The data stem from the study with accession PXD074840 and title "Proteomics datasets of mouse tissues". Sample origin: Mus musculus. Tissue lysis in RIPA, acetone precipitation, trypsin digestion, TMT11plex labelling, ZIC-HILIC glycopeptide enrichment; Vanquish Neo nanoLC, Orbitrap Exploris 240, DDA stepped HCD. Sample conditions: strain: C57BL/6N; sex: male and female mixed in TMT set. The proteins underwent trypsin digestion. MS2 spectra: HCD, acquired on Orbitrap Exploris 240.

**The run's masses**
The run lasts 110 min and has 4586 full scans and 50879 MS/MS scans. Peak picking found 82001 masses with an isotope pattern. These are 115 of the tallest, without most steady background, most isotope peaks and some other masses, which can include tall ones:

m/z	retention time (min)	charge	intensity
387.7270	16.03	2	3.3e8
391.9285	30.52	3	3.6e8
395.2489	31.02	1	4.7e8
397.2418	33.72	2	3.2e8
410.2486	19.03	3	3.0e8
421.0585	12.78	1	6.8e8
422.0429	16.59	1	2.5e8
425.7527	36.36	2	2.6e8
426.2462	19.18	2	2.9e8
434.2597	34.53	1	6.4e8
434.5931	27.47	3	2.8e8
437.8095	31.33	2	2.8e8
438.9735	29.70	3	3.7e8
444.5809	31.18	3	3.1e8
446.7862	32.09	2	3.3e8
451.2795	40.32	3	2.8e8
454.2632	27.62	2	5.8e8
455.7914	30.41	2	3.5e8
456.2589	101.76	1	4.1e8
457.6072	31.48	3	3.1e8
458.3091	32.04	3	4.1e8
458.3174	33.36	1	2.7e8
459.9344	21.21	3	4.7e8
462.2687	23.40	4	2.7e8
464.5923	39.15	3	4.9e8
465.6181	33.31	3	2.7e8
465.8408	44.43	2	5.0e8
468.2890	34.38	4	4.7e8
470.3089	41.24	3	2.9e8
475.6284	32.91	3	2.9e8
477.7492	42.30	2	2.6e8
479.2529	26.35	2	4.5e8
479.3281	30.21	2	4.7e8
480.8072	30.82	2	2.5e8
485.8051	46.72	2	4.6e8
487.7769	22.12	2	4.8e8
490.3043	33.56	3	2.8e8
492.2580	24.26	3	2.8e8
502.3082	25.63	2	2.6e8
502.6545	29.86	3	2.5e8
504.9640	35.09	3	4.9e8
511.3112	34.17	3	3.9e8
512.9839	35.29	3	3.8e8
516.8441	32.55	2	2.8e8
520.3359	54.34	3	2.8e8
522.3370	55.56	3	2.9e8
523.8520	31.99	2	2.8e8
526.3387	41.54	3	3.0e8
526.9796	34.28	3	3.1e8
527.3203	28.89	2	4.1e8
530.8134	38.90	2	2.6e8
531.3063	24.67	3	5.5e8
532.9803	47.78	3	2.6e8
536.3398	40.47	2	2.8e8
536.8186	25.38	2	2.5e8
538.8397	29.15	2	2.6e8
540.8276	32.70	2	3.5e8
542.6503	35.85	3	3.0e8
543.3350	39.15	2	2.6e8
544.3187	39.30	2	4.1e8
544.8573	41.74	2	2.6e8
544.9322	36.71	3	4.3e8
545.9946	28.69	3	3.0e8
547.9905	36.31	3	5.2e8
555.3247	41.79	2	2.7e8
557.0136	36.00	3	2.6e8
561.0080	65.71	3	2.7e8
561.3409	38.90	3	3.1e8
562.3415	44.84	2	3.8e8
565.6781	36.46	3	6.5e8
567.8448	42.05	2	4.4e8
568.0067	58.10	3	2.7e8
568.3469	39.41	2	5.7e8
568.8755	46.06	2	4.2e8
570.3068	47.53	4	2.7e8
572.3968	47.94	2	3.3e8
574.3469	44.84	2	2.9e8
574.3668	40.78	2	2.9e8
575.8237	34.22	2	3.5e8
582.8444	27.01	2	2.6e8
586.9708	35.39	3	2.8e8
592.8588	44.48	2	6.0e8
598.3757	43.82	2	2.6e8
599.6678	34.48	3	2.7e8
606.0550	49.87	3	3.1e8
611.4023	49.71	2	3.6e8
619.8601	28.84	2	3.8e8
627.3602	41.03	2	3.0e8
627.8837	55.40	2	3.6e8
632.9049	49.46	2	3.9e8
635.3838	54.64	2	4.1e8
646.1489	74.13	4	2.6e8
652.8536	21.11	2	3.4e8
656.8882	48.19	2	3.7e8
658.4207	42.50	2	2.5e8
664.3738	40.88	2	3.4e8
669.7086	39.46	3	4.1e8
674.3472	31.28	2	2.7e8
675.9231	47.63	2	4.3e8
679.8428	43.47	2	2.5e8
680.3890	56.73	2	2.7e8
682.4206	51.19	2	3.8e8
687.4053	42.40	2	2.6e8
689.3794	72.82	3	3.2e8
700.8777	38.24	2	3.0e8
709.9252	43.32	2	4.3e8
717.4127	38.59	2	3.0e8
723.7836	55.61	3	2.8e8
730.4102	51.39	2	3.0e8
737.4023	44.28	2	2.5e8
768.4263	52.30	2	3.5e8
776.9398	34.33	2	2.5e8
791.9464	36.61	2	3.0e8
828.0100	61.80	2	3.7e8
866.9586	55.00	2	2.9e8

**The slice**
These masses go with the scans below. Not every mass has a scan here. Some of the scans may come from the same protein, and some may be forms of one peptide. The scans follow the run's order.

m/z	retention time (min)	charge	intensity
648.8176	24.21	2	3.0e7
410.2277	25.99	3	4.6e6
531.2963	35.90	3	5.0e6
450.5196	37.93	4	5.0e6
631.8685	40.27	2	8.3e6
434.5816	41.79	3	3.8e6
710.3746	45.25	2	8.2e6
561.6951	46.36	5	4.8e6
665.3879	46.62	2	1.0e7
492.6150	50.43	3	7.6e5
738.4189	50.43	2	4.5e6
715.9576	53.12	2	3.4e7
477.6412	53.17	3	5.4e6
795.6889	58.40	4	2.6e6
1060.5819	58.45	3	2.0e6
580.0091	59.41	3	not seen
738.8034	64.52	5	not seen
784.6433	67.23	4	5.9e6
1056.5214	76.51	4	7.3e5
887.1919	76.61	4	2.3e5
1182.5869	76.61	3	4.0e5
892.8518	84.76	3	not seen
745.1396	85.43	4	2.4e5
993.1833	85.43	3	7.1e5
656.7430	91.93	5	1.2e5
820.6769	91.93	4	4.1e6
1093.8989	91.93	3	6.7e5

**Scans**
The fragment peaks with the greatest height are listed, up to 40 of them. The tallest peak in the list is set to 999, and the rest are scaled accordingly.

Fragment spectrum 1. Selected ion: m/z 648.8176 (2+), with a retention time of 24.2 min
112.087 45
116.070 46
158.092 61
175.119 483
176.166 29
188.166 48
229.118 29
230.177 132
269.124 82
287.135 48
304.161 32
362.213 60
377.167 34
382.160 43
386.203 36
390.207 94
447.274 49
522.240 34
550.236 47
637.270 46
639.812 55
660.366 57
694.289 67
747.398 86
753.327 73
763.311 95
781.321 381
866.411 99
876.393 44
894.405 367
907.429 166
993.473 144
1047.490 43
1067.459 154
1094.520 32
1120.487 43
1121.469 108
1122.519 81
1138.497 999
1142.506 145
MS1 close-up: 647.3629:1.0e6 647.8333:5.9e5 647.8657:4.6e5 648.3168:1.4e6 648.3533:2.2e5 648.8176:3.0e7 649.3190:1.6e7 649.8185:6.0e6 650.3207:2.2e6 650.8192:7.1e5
Assigned peaks:
  175.119 y1+ +R
  304.161 y2+ +E
  660.366 y6+
  747.398 y7+ +S
  907.429 y8+ +C[+57.0215]
  390.207 b1+ +[+229.1629]-C[+57.0215]
  550.236 b2+ +C[+57.0215]
  637.270 b3+ +S
  694.289 b4+ +G
  781.321 b5+ +S
  894.405 b6+ +L
  993.473 b7+ +V
  1122.519 b8+ +E
  158.092 y1-NH3+
  287.135 y2-NH3+
  386.203 y3-NH3+
  763.311 b5-H2O+
  876.393 b6-H2O+
  362.213 a1+
  522.240 a2+
  753.327 a5+
  866.411 a6+
  1094.520 a8+
  639.812 prec-H2O++
  229.118 int. VE
  112.087 imm(R-NH3)
ID: [+229.1629]-C[+57.0215]C[+57.0215]SGSLVER
Confidence in the match: very strong, 99%
Lower-ranked matches: none
Source protein: Albumin (Alb, P07724)

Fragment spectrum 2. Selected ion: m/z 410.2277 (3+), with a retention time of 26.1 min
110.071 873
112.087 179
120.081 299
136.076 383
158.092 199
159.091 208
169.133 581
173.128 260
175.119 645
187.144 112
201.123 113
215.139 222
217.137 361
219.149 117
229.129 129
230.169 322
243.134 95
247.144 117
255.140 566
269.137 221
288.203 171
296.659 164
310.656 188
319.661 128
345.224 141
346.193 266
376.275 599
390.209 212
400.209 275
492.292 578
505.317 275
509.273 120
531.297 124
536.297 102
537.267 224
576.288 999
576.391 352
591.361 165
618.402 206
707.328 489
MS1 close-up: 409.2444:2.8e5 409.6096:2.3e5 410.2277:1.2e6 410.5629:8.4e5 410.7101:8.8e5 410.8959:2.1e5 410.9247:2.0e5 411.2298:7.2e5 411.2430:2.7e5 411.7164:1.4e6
Assigned peaks:
  175.119 y1+ +R
  345.224 y3+ +VA
  492.292 y4+ +F
  591.361 y5+ +V
  400.209 b3+ +RWG
  537.267 b4+ +H
  269.137 b4++
  319.661 b5++ +T
  158.092 y1-NH3+
  229.129 y2-NH3+
  310.656 b5-H2O++
  509.273 a4+
  110.071 imm(H)
  112.087 imm(R-NH3)
  120.081 imm(F)
  159.091 imm(W)
ID: RWGHTVFVAR
Confidence in the match: very strong, 99%
Lower-ranked matches: none
Source protein: Aspartate dehydrogenase domain-containing protein (Aspdh, Q9DCQ2)

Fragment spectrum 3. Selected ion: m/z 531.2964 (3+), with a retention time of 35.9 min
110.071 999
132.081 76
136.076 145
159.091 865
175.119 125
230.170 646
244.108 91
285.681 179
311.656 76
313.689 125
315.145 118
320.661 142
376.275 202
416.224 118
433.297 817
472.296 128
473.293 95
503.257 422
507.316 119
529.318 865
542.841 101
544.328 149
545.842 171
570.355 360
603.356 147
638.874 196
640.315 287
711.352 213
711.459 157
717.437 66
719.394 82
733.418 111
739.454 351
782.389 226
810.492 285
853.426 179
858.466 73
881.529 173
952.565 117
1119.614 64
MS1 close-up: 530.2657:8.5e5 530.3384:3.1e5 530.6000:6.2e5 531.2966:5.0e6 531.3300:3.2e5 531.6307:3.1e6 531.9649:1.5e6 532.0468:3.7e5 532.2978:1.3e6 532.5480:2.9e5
Assigned peaks:
  175.119 y1+ +R
  416.224 y4+ +SGP
  503.257 y5+ +S
  640.315 y6+ +H
  320.661 y6++
  711.352 y7+ +A
  782.389 y8+ +A
  853.426 y9+ +A
  472.296 b2+ +[+229.1629]-LE
  529.318 b3+ +G
  739.454 b5+ +PL
  810.492 b6+ +A
  881.529 b7+ +A
  952.565 b8+ +A
  311.656 y6-H2O++
  711.459 a5+
  110.071 imm(H)
  230.170 whole tag
ID: [+229.1629]-LEGPLAAAHSSGPR
Confidence in the match: very strong, 99%
Lower-ranked matches: none
Source protein: Aspartate dehydrogenase domain-containing protein (Aspdh, Q9DCQ2)

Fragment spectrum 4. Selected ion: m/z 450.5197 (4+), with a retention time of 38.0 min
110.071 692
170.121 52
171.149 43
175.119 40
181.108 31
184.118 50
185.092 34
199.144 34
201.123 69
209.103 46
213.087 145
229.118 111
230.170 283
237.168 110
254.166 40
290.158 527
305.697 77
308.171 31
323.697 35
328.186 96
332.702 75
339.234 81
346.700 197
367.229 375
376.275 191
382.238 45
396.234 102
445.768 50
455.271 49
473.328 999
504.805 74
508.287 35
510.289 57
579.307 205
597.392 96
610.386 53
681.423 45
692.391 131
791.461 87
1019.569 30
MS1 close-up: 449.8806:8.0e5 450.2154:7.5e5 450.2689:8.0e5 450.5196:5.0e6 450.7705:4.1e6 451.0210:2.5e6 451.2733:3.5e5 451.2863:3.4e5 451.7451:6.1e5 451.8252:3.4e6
Assigned peaks:
  376.275 y1+ +K[+229.1629]
  473.328 y2+ +P
  237.168 y2++
  610.386 y3+ +H
  305.697 y3++
  681.423 y4+ +A
  455.271 y6++ +EV
  504.805 y7++ +V
  367.229 b1+ +[+229.1629]-H
  184.118 b1++
  579.307 b3+ +PD
  290.158 b3++
  692.391 b4+ +L
  346.700 b4++
  791.461 b5+ +V
  396.234 b5++
  445.768 b6++ +V
  1019.569 b7+ +E
  510.289 b7++
  332.702 y4-NH3++
  382.238 y5-NH3++
  339.234 a1+
  171.149 int. VV-CO
  181.108 int. AH-CO
  185.092 int. PD-CO
  199.144 int. VV
  201.123 int. DL-CO
  209.103 int. AH
  213.087 int. PD
  229.118 int. DL
  308.171 int. VAH
  328.186 int. DLV
  110.071 imm(H)
  230.170 whole tag
ID: [+229.1629]-HPDLVVEVAHPK[+229.1629]
Confidence in the match: very strong, 99%
Lower-ranked matches: none
Source protein: Aspartate dehydrogenase domain-containing protein (Aspdh, Q9DCQ2)

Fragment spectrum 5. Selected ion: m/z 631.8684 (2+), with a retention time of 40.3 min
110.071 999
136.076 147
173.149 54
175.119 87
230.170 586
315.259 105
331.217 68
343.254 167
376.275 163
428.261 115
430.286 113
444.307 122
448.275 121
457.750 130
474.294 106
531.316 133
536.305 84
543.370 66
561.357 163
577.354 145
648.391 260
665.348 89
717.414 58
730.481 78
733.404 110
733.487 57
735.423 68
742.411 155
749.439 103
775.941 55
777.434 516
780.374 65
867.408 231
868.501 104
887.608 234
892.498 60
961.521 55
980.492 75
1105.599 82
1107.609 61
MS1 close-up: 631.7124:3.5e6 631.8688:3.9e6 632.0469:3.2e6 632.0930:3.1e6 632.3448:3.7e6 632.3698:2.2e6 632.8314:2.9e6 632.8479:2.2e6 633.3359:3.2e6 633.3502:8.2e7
Assigned peaks:
  175.119 y1+ +R
  428.261 y4+ +GPV
  331.217 b1+ +[+229.1629]-T
  430.286 b2+ +V
  543.370 b3+ +L
  892.498 b6+ +YEG
  136.076 imm(Y)
  230.170 whole tag
ID: [+229.1629]-TVLYEGPVR
Confidence in the match: strong, 90%
Lower-ranked matches: none
Source protein: Aspartate dehydrogenase domain-containing protein (Aspdh, Q9DCQ2)

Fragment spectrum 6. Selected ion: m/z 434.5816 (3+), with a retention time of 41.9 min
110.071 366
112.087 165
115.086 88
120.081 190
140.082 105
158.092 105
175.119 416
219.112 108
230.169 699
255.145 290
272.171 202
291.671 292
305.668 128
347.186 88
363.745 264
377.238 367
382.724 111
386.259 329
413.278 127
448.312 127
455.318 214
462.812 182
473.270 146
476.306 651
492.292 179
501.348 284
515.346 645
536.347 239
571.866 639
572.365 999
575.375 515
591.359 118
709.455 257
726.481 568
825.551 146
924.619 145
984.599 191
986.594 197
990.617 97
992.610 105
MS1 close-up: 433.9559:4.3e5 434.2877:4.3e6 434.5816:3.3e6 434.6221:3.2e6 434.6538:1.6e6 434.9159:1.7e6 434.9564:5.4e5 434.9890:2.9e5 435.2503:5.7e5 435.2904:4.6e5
Relative to scan 2, this peptide measures about 73.06 Da heavier. Recurring here: scan 2's y1+, y4+ and y5+. Moved by the same mass, divided by the ion's charge: that scan's b3+ to 473.270 (b2+ here), b4++ to 305.668 (b3++ here).
Assigned peaks:
  175.119 y1+ +R
  492.292 y4+ +FVA
  591.359 y5+ +V
  473.270 b2+ +[+229.1629]-WG
  305.668 b3++ +H
  158.092 y1-NH3+
  347.186 b4-H2O++
  110.071 imm(H)
  112.087 imm(R-NH3)
  120.081 imm(F)
  230.169 whole tag
ID: [+229.1629]-WGHTVFVAR
Confidence in the match: very strong, 99%
Lower-ranked matches: none
Source protein: Aspartate dehydrogenase domain-containing protein (Aspdh, Q9DCQ2)
Probably co-isolated: [+229.1629]-FVVPK[+229.1629]PR, 3+, precursor 434.29. Ions: y2+ 272.171, b2+ 476.306, b3+ 575.375, y4+ 726.481, y5+ 825.551, y6+ 924.619

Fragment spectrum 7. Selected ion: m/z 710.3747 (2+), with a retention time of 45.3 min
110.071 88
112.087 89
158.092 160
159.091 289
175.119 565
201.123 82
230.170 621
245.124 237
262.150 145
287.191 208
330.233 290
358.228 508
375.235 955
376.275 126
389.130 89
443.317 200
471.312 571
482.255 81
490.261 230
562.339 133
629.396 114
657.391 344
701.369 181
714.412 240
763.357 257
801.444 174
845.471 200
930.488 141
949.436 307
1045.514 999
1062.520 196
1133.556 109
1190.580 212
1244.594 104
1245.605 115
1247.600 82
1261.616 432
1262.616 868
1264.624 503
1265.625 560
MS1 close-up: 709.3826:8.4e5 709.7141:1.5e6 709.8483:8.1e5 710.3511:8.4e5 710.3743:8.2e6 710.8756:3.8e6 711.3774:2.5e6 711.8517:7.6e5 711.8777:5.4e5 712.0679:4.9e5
Assigned peaks:
  175.119 y1+ +R
  262.150 y2+ +S
  375.235 y3+ +I
  490.261 y4+ +D
  763.357 y7+ +GSE
  949.436 y8+ +W
  1062.520 y9+ +L
  1133.556 y10+ +A
  287.191 b1+ +[+229.1629]-G
  358.228 b2+ +A
  471.312 b3+ +L
  657.391 b4+ +W
  714.412 b5+ +G
  801.444 b6+ +S
  930.488 b7+ +E
  1045.514 b8+ +D
  158.092 y1-NH3+
  245.124 y2-NH3+
  330.233 a2+
  443.317 a3+
  629.396 a4+
  701.369 prec-H2O++
  201.123 int. IS
  389.130 int. GSED
  112.087 imm(R-NH3)
  159.091 imm(W)
  230.170 whole tag
ID: [+229.1629]-GALWGSEDISR
Confidence in the match: very strong, 99%
Lower-ranked matches: none
Source protein: Aspartate dehydrogenase domain-containing protein (Aspdh, Q9DCQ2)

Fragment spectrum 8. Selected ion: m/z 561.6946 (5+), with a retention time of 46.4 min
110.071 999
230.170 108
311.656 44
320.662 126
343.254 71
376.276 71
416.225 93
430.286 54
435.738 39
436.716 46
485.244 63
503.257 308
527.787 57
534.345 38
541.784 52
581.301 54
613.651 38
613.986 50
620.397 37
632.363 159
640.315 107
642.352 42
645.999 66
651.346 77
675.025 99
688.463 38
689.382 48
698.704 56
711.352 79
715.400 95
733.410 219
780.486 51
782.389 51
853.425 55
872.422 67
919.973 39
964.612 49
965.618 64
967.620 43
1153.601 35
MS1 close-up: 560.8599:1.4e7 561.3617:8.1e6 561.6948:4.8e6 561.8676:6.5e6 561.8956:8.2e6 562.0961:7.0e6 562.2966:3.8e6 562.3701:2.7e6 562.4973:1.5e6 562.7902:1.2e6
Relative to scan 3, this peptide measures about 1212.57 Da heavier. The peaks in common include that scan's y4+, y5+, y6+, y6++, y7+, y8+ and y9+.
Assigned peaks:
  416.225 y4+
  503.257 y5+ +S
  640.315 y6+ +H
  320.662 y6++
  711.352 y7+ +A
  782.389 y8+ +A
  853.425 y9+ +A
  430.286 b2+ +[+229.1629]-VT
  632.363 b4+ +MA
  733.410 b5+ +T
  435.738 b6++ +H
  541.784 b8++ +PD
  581.301 b14+++
  919.973 b15++ +P
  613.651 b15+++
  651.346 b16+++ +L
  675.025 b17+++ +A
  698.704 b18+++ +A
  485.244 y5-H2O+
  311.656 y6-H2O++
  715.400 b5-H2O+
  110.071 imm(H)
  230.170 whole tag
  613.986 b15+++ isotope
ID: [+229.1629]-VTMATHPDGFRLEGPLAAAHSSGPR
Confidence in the match: very strong, 99%
Lower-ranked matches: none
Source protein: Aspartate dehydrogenase domain-containing protein (Aspdh, Q9DCQ2)

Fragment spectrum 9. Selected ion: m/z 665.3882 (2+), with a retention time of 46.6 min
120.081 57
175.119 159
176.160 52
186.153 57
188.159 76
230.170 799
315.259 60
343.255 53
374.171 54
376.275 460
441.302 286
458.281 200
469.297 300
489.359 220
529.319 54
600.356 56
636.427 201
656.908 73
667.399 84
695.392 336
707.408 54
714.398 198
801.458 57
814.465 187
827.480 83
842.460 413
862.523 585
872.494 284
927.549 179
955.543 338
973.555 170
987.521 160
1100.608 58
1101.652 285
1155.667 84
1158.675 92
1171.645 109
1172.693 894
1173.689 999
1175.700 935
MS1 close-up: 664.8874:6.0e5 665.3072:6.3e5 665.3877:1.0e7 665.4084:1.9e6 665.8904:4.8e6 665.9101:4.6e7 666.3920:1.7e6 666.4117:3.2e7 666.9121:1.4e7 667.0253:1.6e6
Assigned peaks:
  175.119 y1+ +R
  801.458 y8+
  872.494 y9+ +A
  987.521 y10+ +D
  343.255 b1+ +[+229.1629]-L
  458.281 b2+ +D
  529.319 b3+ +A
  600.356 b4+ +A
  714.398 b6+ +GG
  827.480 b7+ +L
  955.543 b8+ +Q
  1155.667 b10+ +SL
  315.259 a1+
  927.549 a8+
  230.170 whole tag
ID: [+229.1629]-LDAAGGLQSLR
Confidence in the match: very strong, 99%
Lower-ranked matches: none
Source protein: Aspartate dehydrogenase domain-containing protein (Aspdh, Q9DCQ2)

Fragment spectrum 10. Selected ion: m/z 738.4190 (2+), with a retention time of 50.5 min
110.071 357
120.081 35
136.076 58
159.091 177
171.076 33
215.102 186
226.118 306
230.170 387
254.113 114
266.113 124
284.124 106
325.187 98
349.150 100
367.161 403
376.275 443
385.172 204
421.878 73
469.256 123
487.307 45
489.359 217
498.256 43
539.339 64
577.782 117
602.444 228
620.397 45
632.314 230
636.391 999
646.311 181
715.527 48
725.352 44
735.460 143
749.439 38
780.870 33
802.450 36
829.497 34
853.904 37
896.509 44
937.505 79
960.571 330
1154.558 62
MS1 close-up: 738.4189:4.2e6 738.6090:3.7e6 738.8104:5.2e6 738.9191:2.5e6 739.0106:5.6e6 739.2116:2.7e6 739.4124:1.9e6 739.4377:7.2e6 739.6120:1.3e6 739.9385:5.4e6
Assigned peaks:
  376.275 y1+ +K[+229.1629]
  539.339 y2+ +Y
  636.391 y3+ +P
  735.460 y4+ +V
  960.571 y6+ +PQ
  215.102 b2+ +[+42.0106]-AT
  937.505 b9+
  284.124 b3-H2O+
  385.172 b4-H2O+
  498.256 b5-H2O+
  226.118 int. PQ
  325.187 int. PQV
  136.076 imm(Y)
  230.170 whole tag
ID: [+42.0106]-ATSTLPQVPYK[+229.1629]
Confidence in the match: very strong, 99%
Lower-ranked matches: none
Source protein: Aspartate dehydrogenase domain-containing protein (Aspdh, Q9DCQ2)

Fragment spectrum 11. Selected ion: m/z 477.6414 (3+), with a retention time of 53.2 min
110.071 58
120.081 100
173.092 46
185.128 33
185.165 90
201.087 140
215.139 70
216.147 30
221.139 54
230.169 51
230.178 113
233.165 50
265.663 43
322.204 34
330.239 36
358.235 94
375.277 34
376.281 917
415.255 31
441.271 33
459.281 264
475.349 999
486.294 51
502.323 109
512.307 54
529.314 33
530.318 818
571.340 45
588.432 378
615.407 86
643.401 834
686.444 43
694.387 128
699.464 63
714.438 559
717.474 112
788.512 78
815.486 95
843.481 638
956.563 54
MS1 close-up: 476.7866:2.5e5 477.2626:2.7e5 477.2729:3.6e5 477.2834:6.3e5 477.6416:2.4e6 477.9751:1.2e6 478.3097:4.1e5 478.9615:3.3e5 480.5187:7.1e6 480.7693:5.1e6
Assigned peaks:
  376.281 y1+ +K[+229.1629]
  475.349 y2+ +V
  588.432 y3+ +L
  717.474 y4+ +E
  788.512 y5+ +A
  358.235 b1+ +[+229.1629]-Q
  459.281 b2+ +T
  530.318 b3+ +A
  643.401 b4+ +L
  714.438 b5+ +A
  843.481 b6+ +E
  956.563 b7+ +L
  699.464 y4-H2O+
  441.271 b2-H2O+
  512.307 b3-H2O+
  330.239 a1+
  502.323 a3+
  615.407 a4+
  686.444 a5+
  815.486 a6+
  173.092 int. TA
  185.128 int. AL
  201.087 int. AE
ID: [+229.1629]-QTALAELVK[+229.1629]
Confidence in the match: strong, 90%
Lower-ranked matches: none
Source protein: Albumin (Alb, P07724)

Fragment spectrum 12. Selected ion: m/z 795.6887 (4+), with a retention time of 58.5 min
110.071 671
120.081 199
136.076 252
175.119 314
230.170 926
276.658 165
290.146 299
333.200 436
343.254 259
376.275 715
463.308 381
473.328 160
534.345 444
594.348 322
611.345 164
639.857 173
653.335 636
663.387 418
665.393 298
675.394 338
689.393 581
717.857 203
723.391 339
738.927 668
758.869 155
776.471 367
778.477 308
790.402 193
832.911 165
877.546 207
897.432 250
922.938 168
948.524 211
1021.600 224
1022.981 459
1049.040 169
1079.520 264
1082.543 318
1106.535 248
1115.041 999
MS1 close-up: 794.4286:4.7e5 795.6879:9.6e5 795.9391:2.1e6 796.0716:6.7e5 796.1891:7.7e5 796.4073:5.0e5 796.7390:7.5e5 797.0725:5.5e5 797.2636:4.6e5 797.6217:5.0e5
Assigned peaks:
  376.275 y1+ +K[+229.1629]
  463.308 y2+ +S
  534.345 y3+ +A
  663.387 y4+ +E
  776.471 y5+ +L
  276.658 b3++ +[+229.1629]-HAN
  665.393 b4+ +L
  333.200 b4++
  778.477 b5+ +L
  877.546 b6+ +V
  1021.600 b8+ +GS
  110.071 imm(H)
  230.170 whole tag
ID: [+229.1629]-HANLLVGSPSALADQTTEQQLLEASK[+229.1629]
Confidence in the match: strong, 90%
Lower-ranked matches: none
Source protein: Aspartate dehydrogenase domain-containing protein (Aspdh, Q9DCQ2)

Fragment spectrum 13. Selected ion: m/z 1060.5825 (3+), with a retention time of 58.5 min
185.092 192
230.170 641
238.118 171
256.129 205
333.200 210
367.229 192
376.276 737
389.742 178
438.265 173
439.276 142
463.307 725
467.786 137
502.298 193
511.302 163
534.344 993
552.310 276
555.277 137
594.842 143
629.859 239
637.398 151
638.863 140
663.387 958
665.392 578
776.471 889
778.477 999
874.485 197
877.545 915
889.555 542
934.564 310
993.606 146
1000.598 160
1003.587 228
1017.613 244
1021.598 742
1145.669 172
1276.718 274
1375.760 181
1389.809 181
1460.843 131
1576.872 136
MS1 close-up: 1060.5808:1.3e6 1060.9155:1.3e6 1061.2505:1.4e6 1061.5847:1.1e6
Same neutral mass as scan 12, in a different charge state and at about the same time. Shared peaks include that scan's b5+, b6+, b8+, y1+, y2+, y3+, y4+ and y5+.
Assigned peaks:
  376.276 y1+ +K[+229.1629]
  463.307 y2+ +S
  534.344 y3+ +A
  663.387 y4+ +E
  776.471 y5+ +L
  889.555 y6+ +L
  1017.613 y7+ +Q
  1145.669 y8+ +Q
  1375.760 y10+ +TE
  367.229 b1+ +[+229.1629]-H
  438.265 b2+ +A
  552.310 b3+ +N
  665.392 b4+ +L
  333.200 b4++
  778.477 b5+ +L
  389.742 b5++
  877.545 b6+ +V
  439.276 b6++
  934.564 b7+ +G
  467.786 b7++
  1021.598 b8+ +S
  511.302 b8++
  1276.718 b11+ +PSA
  638.863 b11++
  1389.809 b12+ +L
  1460.843 b13+ +A
  1003.587 b8-H2O+
  502.298 b8-H2O++
  629.859 b11-H2O++
  637.398 a4+
  993.606 a8+
  185.092 int. SP
  238.118 int. PSA-H2O
  256.129 int. PSA
  555.277 int. PSALAD
  230.170 whole tag
ID: [+229.1629]-HANLLVGSPSALADQTTEQQLLEASK[+229.1629]
Confidence in the match: very strong, 99%
Lower-ranked matches: none
Source protein: Aspartate dehydrogenase domain-containing protein (Aspdh, Q9DCQ2)

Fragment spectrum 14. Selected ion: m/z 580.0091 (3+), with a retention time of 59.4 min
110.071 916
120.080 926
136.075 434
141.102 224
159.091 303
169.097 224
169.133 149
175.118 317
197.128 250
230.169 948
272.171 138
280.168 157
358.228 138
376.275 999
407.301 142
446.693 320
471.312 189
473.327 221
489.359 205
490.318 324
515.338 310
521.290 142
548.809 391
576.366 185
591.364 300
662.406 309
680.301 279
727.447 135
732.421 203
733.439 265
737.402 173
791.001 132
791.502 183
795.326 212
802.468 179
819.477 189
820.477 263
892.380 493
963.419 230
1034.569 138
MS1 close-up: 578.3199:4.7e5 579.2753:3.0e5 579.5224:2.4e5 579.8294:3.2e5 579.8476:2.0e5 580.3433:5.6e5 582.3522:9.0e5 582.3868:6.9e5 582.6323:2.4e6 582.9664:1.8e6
Assigned peaks:
  376.275 y1+ +K[+229.1629]
  490.318 y2+ +N
  591.364 y3+ +T
  819.477 y5+ +DL
  515.338 b3+ +[+229.1629]-TLA
  662.406 b4+ +F
  733.439 b5+ +A
  820.477 b6+ +S
  1034.569 b8+ +VD
  802.468 b6-H2O+
  120.080 imm(F)
  230.169 whole tag
ID: [+229.1629]-TLAFASVDLTNK[+229.1629]
Confidence in the match: very strong, 99%
Lower-ranked matches: none
Source protein: Acyl-coenzyme A thioesterase 13 (Acot13, Q9CQR4)

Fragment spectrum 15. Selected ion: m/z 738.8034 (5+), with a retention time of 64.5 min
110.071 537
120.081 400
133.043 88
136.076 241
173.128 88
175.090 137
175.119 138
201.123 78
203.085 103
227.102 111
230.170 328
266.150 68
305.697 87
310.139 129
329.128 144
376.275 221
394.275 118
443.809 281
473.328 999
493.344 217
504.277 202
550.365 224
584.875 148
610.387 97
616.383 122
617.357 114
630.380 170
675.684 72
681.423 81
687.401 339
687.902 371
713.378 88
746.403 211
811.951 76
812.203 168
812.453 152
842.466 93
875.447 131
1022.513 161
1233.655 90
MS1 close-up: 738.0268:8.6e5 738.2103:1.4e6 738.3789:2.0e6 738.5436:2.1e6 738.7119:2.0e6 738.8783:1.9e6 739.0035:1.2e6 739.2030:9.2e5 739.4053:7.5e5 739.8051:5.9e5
Compared with scan 4, the neutral mass is about 1890.93 Da heavier. The peaks in common include scan 4's y1+, y2+, y3+, y3++ and y4+.
Assigned peaks:
  376.275 y1+ +K[+229.1629]
  473.328 y2+ +P
  610.387 y3+ +H
  305.697 y3++
  681.423 y4+ +A
  203.085 b2+ +MA
  329.128 b4-H2O+
  175.090 a2+
  266.150 int. PPA
  110.071 imm(H)
  230.170 whole tag
ID: MAGSVPPALQLQDLTALEERHPDLVVEVAHPK[+229.1629]
Confidence in the match: weak, 60%
Lower-ranked matches: none
Source protein: Aspartate dehydrogenase domain-containing protein (Aspdh, Q9DCQ2), if the peptide is right

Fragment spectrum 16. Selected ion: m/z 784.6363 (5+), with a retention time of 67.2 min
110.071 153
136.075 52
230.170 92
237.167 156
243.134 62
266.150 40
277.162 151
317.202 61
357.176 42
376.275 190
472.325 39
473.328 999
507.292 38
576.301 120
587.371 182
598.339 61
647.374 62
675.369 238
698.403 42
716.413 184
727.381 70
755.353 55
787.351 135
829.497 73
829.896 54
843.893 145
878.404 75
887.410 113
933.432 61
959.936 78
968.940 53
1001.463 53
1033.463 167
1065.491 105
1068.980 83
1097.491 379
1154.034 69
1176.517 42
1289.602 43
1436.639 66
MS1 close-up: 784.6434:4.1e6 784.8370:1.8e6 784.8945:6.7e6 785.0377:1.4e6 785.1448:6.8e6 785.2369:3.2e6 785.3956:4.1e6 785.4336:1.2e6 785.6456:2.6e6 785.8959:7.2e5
Relative to scan 4, the neutral mass is about 2120.10 Da heavier. Shared peaks include scan 4's y1+, y2+ and y2++.
Assigned peaks:
  376.275 y1+ +K[+229.1629]
  473.328 y2+ +P
  237.167 y2++
  576.301 b4+
  675.369 b5+ +V
  647.374 a5+
  266.150 int. PPA
  357.176 int. LQD
  507.292 int. PPALQ
  110.071 imm(H)
  230.170 whole tag
ID: [+229.1629]-MAGSVPPALQLQDLTALEERHPDLVVEVAHPK[+229.1629]
Confidence in the match: weak, 60%
Lower-ranked matches: none
Source protein: Aspartate dehydrogenase domain-containing protein (Aspdh, Q9DCQ2), if the peptide is right
Probably co-isolated: [+229.1629]-SPWSMDENLM[+15.9949]HISYEAGILENPK[+229.1629], 4+, precursor 784.64. Ions: y3+ 587.371, y4+ 716.413, y5+ 829.497, b6+ 933.432, b8+ 1176.517, b9+ 1289.602, b10+ 1436.639

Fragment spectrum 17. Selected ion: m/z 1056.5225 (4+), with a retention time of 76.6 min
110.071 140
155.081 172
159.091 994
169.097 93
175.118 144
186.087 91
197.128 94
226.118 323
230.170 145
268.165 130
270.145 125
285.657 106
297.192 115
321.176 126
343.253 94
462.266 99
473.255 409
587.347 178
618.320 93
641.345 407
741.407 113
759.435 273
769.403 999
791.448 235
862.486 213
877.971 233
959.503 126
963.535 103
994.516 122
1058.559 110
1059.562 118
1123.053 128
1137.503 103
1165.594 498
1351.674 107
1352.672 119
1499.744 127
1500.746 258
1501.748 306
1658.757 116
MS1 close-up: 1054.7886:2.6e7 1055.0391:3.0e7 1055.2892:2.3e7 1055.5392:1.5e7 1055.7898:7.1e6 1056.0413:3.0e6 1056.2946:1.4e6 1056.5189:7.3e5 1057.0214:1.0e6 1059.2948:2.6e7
Assigned peaks:
  1658.757 y14+
  473.255 b2+ +[+229.1629]-EN
  641.345 b4+ +PA
  769.403 b5+ +Q
  994.516 b8+ +PGA
  741.407 a5+
  226.118 int. PGA
  268.165 int. PGI
  110.071 imm(H)
  159.091 imm(W)
  230.170 whole tag
ID: [+229.1629]-ENPAQPGAVTGSATVTAFWHSLLGC[+57.0215]C[+57.0215]QLTSRPGIHLC[+57.0215]
Confidence in the match: weak, 60%
Lower-ranked matches: none
Source protein: Aspartate dehydrogenase domain-containing protein (Aspdh, Q9DCQ2), if the peptide is right

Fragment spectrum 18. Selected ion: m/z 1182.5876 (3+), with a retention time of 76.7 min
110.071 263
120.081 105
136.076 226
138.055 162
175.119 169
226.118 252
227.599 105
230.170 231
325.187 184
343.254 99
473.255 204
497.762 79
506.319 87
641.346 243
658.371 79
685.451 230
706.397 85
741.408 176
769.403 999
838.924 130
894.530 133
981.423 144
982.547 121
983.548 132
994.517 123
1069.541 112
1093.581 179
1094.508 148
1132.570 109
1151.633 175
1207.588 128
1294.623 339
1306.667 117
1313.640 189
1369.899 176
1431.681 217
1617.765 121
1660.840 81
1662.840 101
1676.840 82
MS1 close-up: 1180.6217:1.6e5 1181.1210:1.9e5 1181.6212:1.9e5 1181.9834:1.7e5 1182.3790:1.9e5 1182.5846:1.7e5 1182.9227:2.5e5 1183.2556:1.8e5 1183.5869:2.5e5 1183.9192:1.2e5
Assigned peaks:
  175.119 y1+ +R
  981.423 y8+
  1094.508 y9+ +L
  1207.588 y10+ +L
  1294.623 y11+ +S
  1431.681 y12+ +H
  1617.765 y13+ +W
  473.255 b2+ +[+229.1629]-EN
  641.346 b4+ +PA
  769.403 b5+ +Q
  994.517 b8+ +PGA
  1093.581 b9+ +V
  741.408 a5+
  226.118 int. QP
  325.187 int. PGAV
  110.071 imm(H)
  120.081 imm(F)
  230.170 whole tag
ID: [+229.1629]-ENPAQPGAVTGSATVTAFWHSLLGC[+57.0215]C[+57.0215]QLTSR
Confidence in the match: strong, 90%
Lower-ranked matches: none
Source protein: Aspartate dehydrogenase domain-containing protein (Aspdh, Q9DCQ2)

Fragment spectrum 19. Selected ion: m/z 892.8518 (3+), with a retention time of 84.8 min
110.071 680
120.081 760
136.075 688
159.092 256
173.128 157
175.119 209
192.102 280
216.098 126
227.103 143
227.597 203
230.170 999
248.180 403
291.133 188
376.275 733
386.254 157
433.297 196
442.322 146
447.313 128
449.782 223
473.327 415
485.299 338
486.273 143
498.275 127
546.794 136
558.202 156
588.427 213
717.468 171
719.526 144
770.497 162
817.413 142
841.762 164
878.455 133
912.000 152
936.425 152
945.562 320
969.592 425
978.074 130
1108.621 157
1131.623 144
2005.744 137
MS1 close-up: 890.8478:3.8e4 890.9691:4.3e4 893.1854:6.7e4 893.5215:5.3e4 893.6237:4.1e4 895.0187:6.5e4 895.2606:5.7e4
Assigned peaks:
  376.275 y1+ +K[+229.1629]
  588.427 y3+ +VL
  717.468 y4+ +E
  945.562 y6+ +PM
  1108.621 y7+ +Y
  442.322 b2+ +[+229.1629]-LV
  770.497 b6+
  969.592 b9+ +AGA
  216.098 int. AGS
  136.075 imm(Y)
  230.170 whole tag
ID: [+229.1629]-LVAGSLAGAIAQSSIYPMEVLK[+229.1629]
Confidence in the match: strong, 90%
Lower-ranked matches: none
Source protein: Mitochondrial adenyl nucleotide antiporter SLC25A25 (Slc25a25, A2ASZ8)

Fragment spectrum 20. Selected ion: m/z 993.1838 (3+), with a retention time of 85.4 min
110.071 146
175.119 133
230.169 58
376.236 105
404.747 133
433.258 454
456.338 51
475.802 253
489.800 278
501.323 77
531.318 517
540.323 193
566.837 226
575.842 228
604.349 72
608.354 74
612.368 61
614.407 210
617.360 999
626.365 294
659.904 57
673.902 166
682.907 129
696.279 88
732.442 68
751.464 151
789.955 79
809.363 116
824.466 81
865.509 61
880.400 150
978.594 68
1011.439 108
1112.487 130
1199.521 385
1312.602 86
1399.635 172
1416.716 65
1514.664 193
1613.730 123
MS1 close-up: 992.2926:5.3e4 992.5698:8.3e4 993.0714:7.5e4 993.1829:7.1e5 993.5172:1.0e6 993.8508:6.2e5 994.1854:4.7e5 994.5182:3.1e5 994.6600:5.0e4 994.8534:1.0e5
Assigned peaks:
  175.119 y1+ +R
  696.279 y5+
  809.363 y6+ +L
  880.400 y7+ +A
  1011.439 y8+ +M
  1112.487 y9+ +T
  1199.521 y10+ +S
  1312.602 y11+ +I
  1399.635 y12+ +S
  1514.664 y13+ +D
  1613.730 y14+ +V
  501.323 b3+ +[+229.1629]-LGT
  614.407 b4+ +L
  751.464 b5+ +H
  376.236 b5++
  404.747 b6++ +G
  865.509 b7+ +G
  433.258 b7++
  978.594 b8+ +L
  489.800 b8++
  540.323 b9++ +T
  575.842 b10++ +A
  626.365 b11++ +T
  682.907 b12++ +L
  732.442 b13++ +V
  789.955 b14++ +D
  531.318 b9-H2O++
  566.837 b10-H2O++
  617.360 b11-H2O++
  673.902 b12-H2O++
  824.466 b15-H2O++
  110.071 imm(H)
  230.169 whole tag
ID: [+229.1629]-LGTLHGGLTATLVDSISTMALMC[+57.0215]TER
Confidence in the match: very strong, 99%
Lower-ranked matches: none
Source protein: Acyl-coenzyme A thioesterase 13 (Acot13, Q9CQR4)

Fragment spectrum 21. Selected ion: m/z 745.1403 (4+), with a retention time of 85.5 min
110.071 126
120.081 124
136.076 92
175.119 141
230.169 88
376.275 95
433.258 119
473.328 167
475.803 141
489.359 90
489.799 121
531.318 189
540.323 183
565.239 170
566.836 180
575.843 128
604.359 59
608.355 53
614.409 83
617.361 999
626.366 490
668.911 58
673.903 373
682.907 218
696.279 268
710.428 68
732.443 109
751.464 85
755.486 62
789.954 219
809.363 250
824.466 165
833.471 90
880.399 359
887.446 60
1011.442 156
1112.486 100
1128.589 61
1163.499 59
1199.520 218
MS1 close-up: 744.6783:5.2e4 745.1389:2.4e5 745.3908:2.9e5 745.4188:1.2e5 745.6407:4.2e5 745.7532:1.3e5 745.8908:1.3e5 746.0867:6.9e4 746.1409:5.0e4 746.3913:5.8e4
Same neutral mass as scan 20, at another charge and at about the same time. Recurring here: scan 20's b14++, y1+, y5+, y6+, y7+, y8+, y9+ and y10+.
Assigned peaks:
  175.119 y1+ +R
  565.239 y4+ +C[+57.0215]TE
  696.279 y5+ +M
  809.363 y6+ +L
  880.399 y7+ +A
  1011.442 y8+ +M
  1112.486 y9+ +T
  1199.520 y10+ +S
  614.409 b4+
  751.464 b5+ +H
  433.258 b7++ +GG
  489.799 b8++ +L
  540.323 b9++ +T
  575.843 b10++ +A
  626.366 b11++ +T
  682.907 b12++ +L
  732.443 b13++ +V
  789.954 b14++ +D
  833.471 b15++ +S
  531.318 b9-H2O++
  566.836 b10-H2O++
  617.361 b11-H2O++
  673.903 b12-H2O++
  824.466 b15-H2O++
  473.328 a3+
  110.071 imm(H)
  230.169 whole tag
ID: [+229.1629]-LGTLHGGLTATLVDSISTMALMC[+57.0215]TER
Confidence in the match: very strong, 99%
Lower-ranked matches: none
Source protein: Acyl-coenzyme A thioesterase 13 (Acot13, Q9CQR4)

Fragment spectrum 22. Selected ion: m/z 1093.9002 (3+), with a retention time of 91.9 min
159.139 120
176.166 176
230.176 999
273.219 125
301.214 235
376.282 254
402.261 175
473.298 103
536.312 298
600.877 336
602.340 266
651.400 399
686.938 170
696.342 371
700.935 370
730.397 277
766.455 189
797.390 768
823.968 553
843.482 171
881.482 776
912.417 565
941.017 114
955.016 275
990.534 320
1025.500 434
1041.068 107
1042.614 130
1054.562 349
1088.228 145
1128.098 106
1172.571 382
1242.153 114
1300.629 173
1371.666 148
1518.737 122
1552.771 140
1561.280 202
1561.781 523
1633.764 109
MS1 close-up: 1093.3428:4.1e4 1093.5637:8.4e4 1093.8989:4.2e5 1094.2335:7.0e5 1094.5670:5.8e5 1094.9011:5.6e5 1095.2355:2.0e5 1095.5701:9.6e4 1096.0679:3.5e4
Assigned peaks:
  376.282 y1+ +K[+229.1629]
  536.312 y2+ +C[+57.0215]
  696.342 y3+ +C[+57.0215]
  797.390 y4+ +T
  912.417 y5+ +D
  1025.500 y6+ +L
  1172.571 y7+ +F
  1300.629 y8+ +Q
  1371.666 y9+ +A
  1518.737 y10+ +F
  1633.764 y11+ +D
  402.261 b2+ +[+229.1629]-AT
  473.298 b3+ +A
  602.340 b4+ +E
  730.397 b5+ +Q
  843.482 b6+ +L
  600.877 b7++ +K[+229.1629]
  651.400 b8++ +T
  700.935 b9++ +V
  766.455 b10++ +M
  823.968 b11++ +D
  881.482 b12++ +D
  955.016 b13++ +F
  990.534 b14++ +A
  1054.562 b15++ +Q
  1128.098 b16++ +F
  1242.153 b18++ +LD
  1088.228 prec-NH3+++
ID: [+229.1629]-ATAEQLK[+229.1629]TVMDDFAQFLDTC[+57.0215]C[+57.0215]K[+229.1629]
Confidence in the match: strong, 90%
Lower-ranked matches: none
Source protein: Albumin (Alb, P07724)

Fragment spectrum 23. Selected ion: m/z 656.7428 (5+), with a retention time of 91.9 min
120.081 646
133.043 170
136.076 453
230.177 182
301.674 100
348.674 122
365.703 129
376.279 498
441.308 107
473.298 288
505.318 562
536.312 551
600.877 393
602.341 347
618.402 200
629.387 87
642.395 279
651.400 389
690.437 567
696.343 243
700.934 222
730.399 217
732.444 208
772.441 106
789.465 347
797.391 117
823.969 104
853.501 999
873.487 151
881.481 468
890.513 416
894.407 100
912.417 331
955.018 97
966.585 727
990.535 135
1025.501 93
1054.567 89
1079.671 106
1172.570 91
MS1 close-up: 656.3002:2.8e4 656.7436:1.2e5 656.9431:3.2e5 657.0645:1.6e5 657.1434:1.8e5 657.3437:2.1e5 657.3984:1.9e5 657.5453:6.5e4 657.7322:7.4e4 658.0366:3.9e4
The same neutral mass as scan 22, in a different charge state and at about the same time. The peaks in common include scan 22's b15++, y1+, y2+, y3+, y4+, y5+, y6+ and y7+.
Assigned peaks:
  376.279 y1+ +K[+229.1629]
  536.312 y2+ +C[+57.0215]
  696.343 y3+ +C[+57.0215]
  348.674 y3++
  797.391 y4+ +T
  912.417 y5+ +D
  1025.501 y6+ +L
  1172.570 y7+ +F
  473.298 b3+ +[+229.1629]-ATA
  602.341 b4+ +E
  730.399 b5+ +Q
  600.877 b7++ +LK[+229.1629]
  651.400 b8++ +T
  700.934 b9++ +V
  823.969 b11++ +MD
  881.481 b12++ +D
  955.018 b13++ +F
  990.535 b14++ +A
  1054.567 b15++ +Q
  894.407 y5-H2O+
  642.395 b8-H2O++
  120.081 imm(F)
  133.043 imm(C(cam))
ID: [+229.1629]-ATAEQLK[+229.1629]TVMDDFAQFLDTC[+57.0215]C[+57.0215]K[+229.1629]
Confidence in the match: strong, 90%
Lower-ranked matches: none
Source protein: Albumin (Alb, P07724)

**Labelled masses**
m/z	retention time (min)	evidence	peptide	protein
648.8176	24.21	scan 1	[+229.1629]-C[+57.0215]C[+57.0215]SGSLVER	Alb
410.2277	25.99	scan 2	RWGHTVFVAR	Aspdh
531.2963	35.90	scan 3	[+229.1629]-LEGPLAAAHSSGPR	Aspdh
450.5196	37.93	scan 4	[+229.1629]-HPDLVVEVAHPK[+229.1629]	Aspdh
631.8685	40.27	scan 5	[+229.1629]-TVLYEGPVR	Aspdh
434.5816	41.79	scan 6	[+229.1629]-WGHTVFVAR	Aspdh
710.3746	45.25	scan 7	[+229.1629]-GALWGSEDISR	Aspdh
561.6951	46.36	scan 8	[+229.1629]-VTMATHPDGFRLEGPLAAAHSSGPR	Aspdh
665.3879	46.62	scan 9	[+229.1629]-LDAAGGLQSLR	Aspdh
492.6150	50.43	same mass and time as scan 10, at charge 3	[+42.0106]-ATSTLPQVPYK[+229.1629]	Aspdh
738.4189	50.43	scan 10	[+42.0106]-ATSTLPQVPYK[+229.1629]	Aspdh
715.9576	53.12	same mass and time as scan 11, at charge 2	[+229.1629]-QTALAELVK[+229.1629]	Alb
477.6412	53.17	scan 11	[+229.1629]-QTALAELVK[+229.1629]	Alb
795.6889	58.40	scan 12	[+229.1629]-HANLLVGSPSALADQTTEQQLLEASK[+229.1629]	Aspdh
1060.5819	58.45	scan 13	[+229.1629]-HANLLVGSPSALADQTTEQQLLEASK[+229.1629]	Aspdh
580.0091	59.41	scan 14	[+229.1629]-TLAFASVDLTNK[+229.1629]	Acot13
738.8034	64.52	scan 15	MAGSVPPALQLQDLTALEERHPDLVVEVAHPK[+229.1629] (uncertain)	Aspdh, if the peptide is right
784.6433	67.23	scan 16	[+229.1629]-MAGSVPPALQLQDLTALEERHPDLVVEVAHPK[+229.1629] (uncertain)	Aspdh, if the peptide is right
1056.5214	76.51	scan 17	[+229.1629]-ENPAQPGAVTGSATVTAFWHSLLGC[+57.0215]C[+57.0215]QLTSRPGIHLC[+57.0215] (uncertain)	Aspdh, if the peptide is right
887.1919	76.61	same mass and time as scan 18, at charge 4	[+229.1629]-ENPAQPGAVTGSATVTAFWHSLLGC[+57.0215]C[+57.0215]QLTSR	Aspdh
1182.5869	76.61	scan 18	[+229.1629]-ENPAQPGAVTGSATVTAFWHSLLGC[+57.0215]C[+57.0215]QLTSR	Aspdh
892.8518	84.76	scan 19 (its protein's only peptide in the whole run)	[+229.1629]-LVAGSLAGAIAQSSIYPMEVLK[+229.1629]	Slc25a25 (rests on one peptide)
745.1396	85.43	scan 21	[+229.1629]-LGTLHGGLTATLVDSISTMALMC[+57.0215]TER	Acot13
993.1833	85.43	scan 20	[+229.1629]-LGTLHGGLTATLVDSISTMALMC[+57.0215]TER	Acot13
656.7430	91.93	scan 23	[+229.1629]-ATAEQLK[+229.1629]TVMDDFAQFLDTC[+57.0215]C[+57.0215]K[+229.1629]	Alb
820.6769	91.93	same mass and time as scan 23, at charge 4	[+229.1629]-ATAEQLK[+229.1629]TVMDDFAQFLDTC[+57.0215]C[+57.0215]K[+229.1629]	Alb
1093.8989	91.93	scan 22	[+229.1629]-ATAEQLK[+229.1629]TVMDDFAQFLDTC[+57.0215]C[+57.0215]K[+229.1629]	Alb

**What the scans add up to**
- Scans 1, 11, 22 and 23: 3 peptides of Albumin (Alb, P07724). These scans cover residues 500-508, 550-558 and 563-584 of its 608 residues.
- Scans 2, 3, 4, 5, 6, 7, 8, 9, 10, 12, 13 and 18: 11 peptides of Aspartate dehydrogenase domain-containing protein (Aspdh, Q9DCQ2). These scans cover residues 2-12, 71-82, 94-185 and 251-281 of its 287 residues. Scans 15, 16 and 17 may belong here too.
- Scans 14, 20 and 21: 2 peptides of Acyl-coenzyme A thioesterase 13 (Acot13, Q9CQR4). These scans cover residues 52-77 and 112-123 of its 140 residues.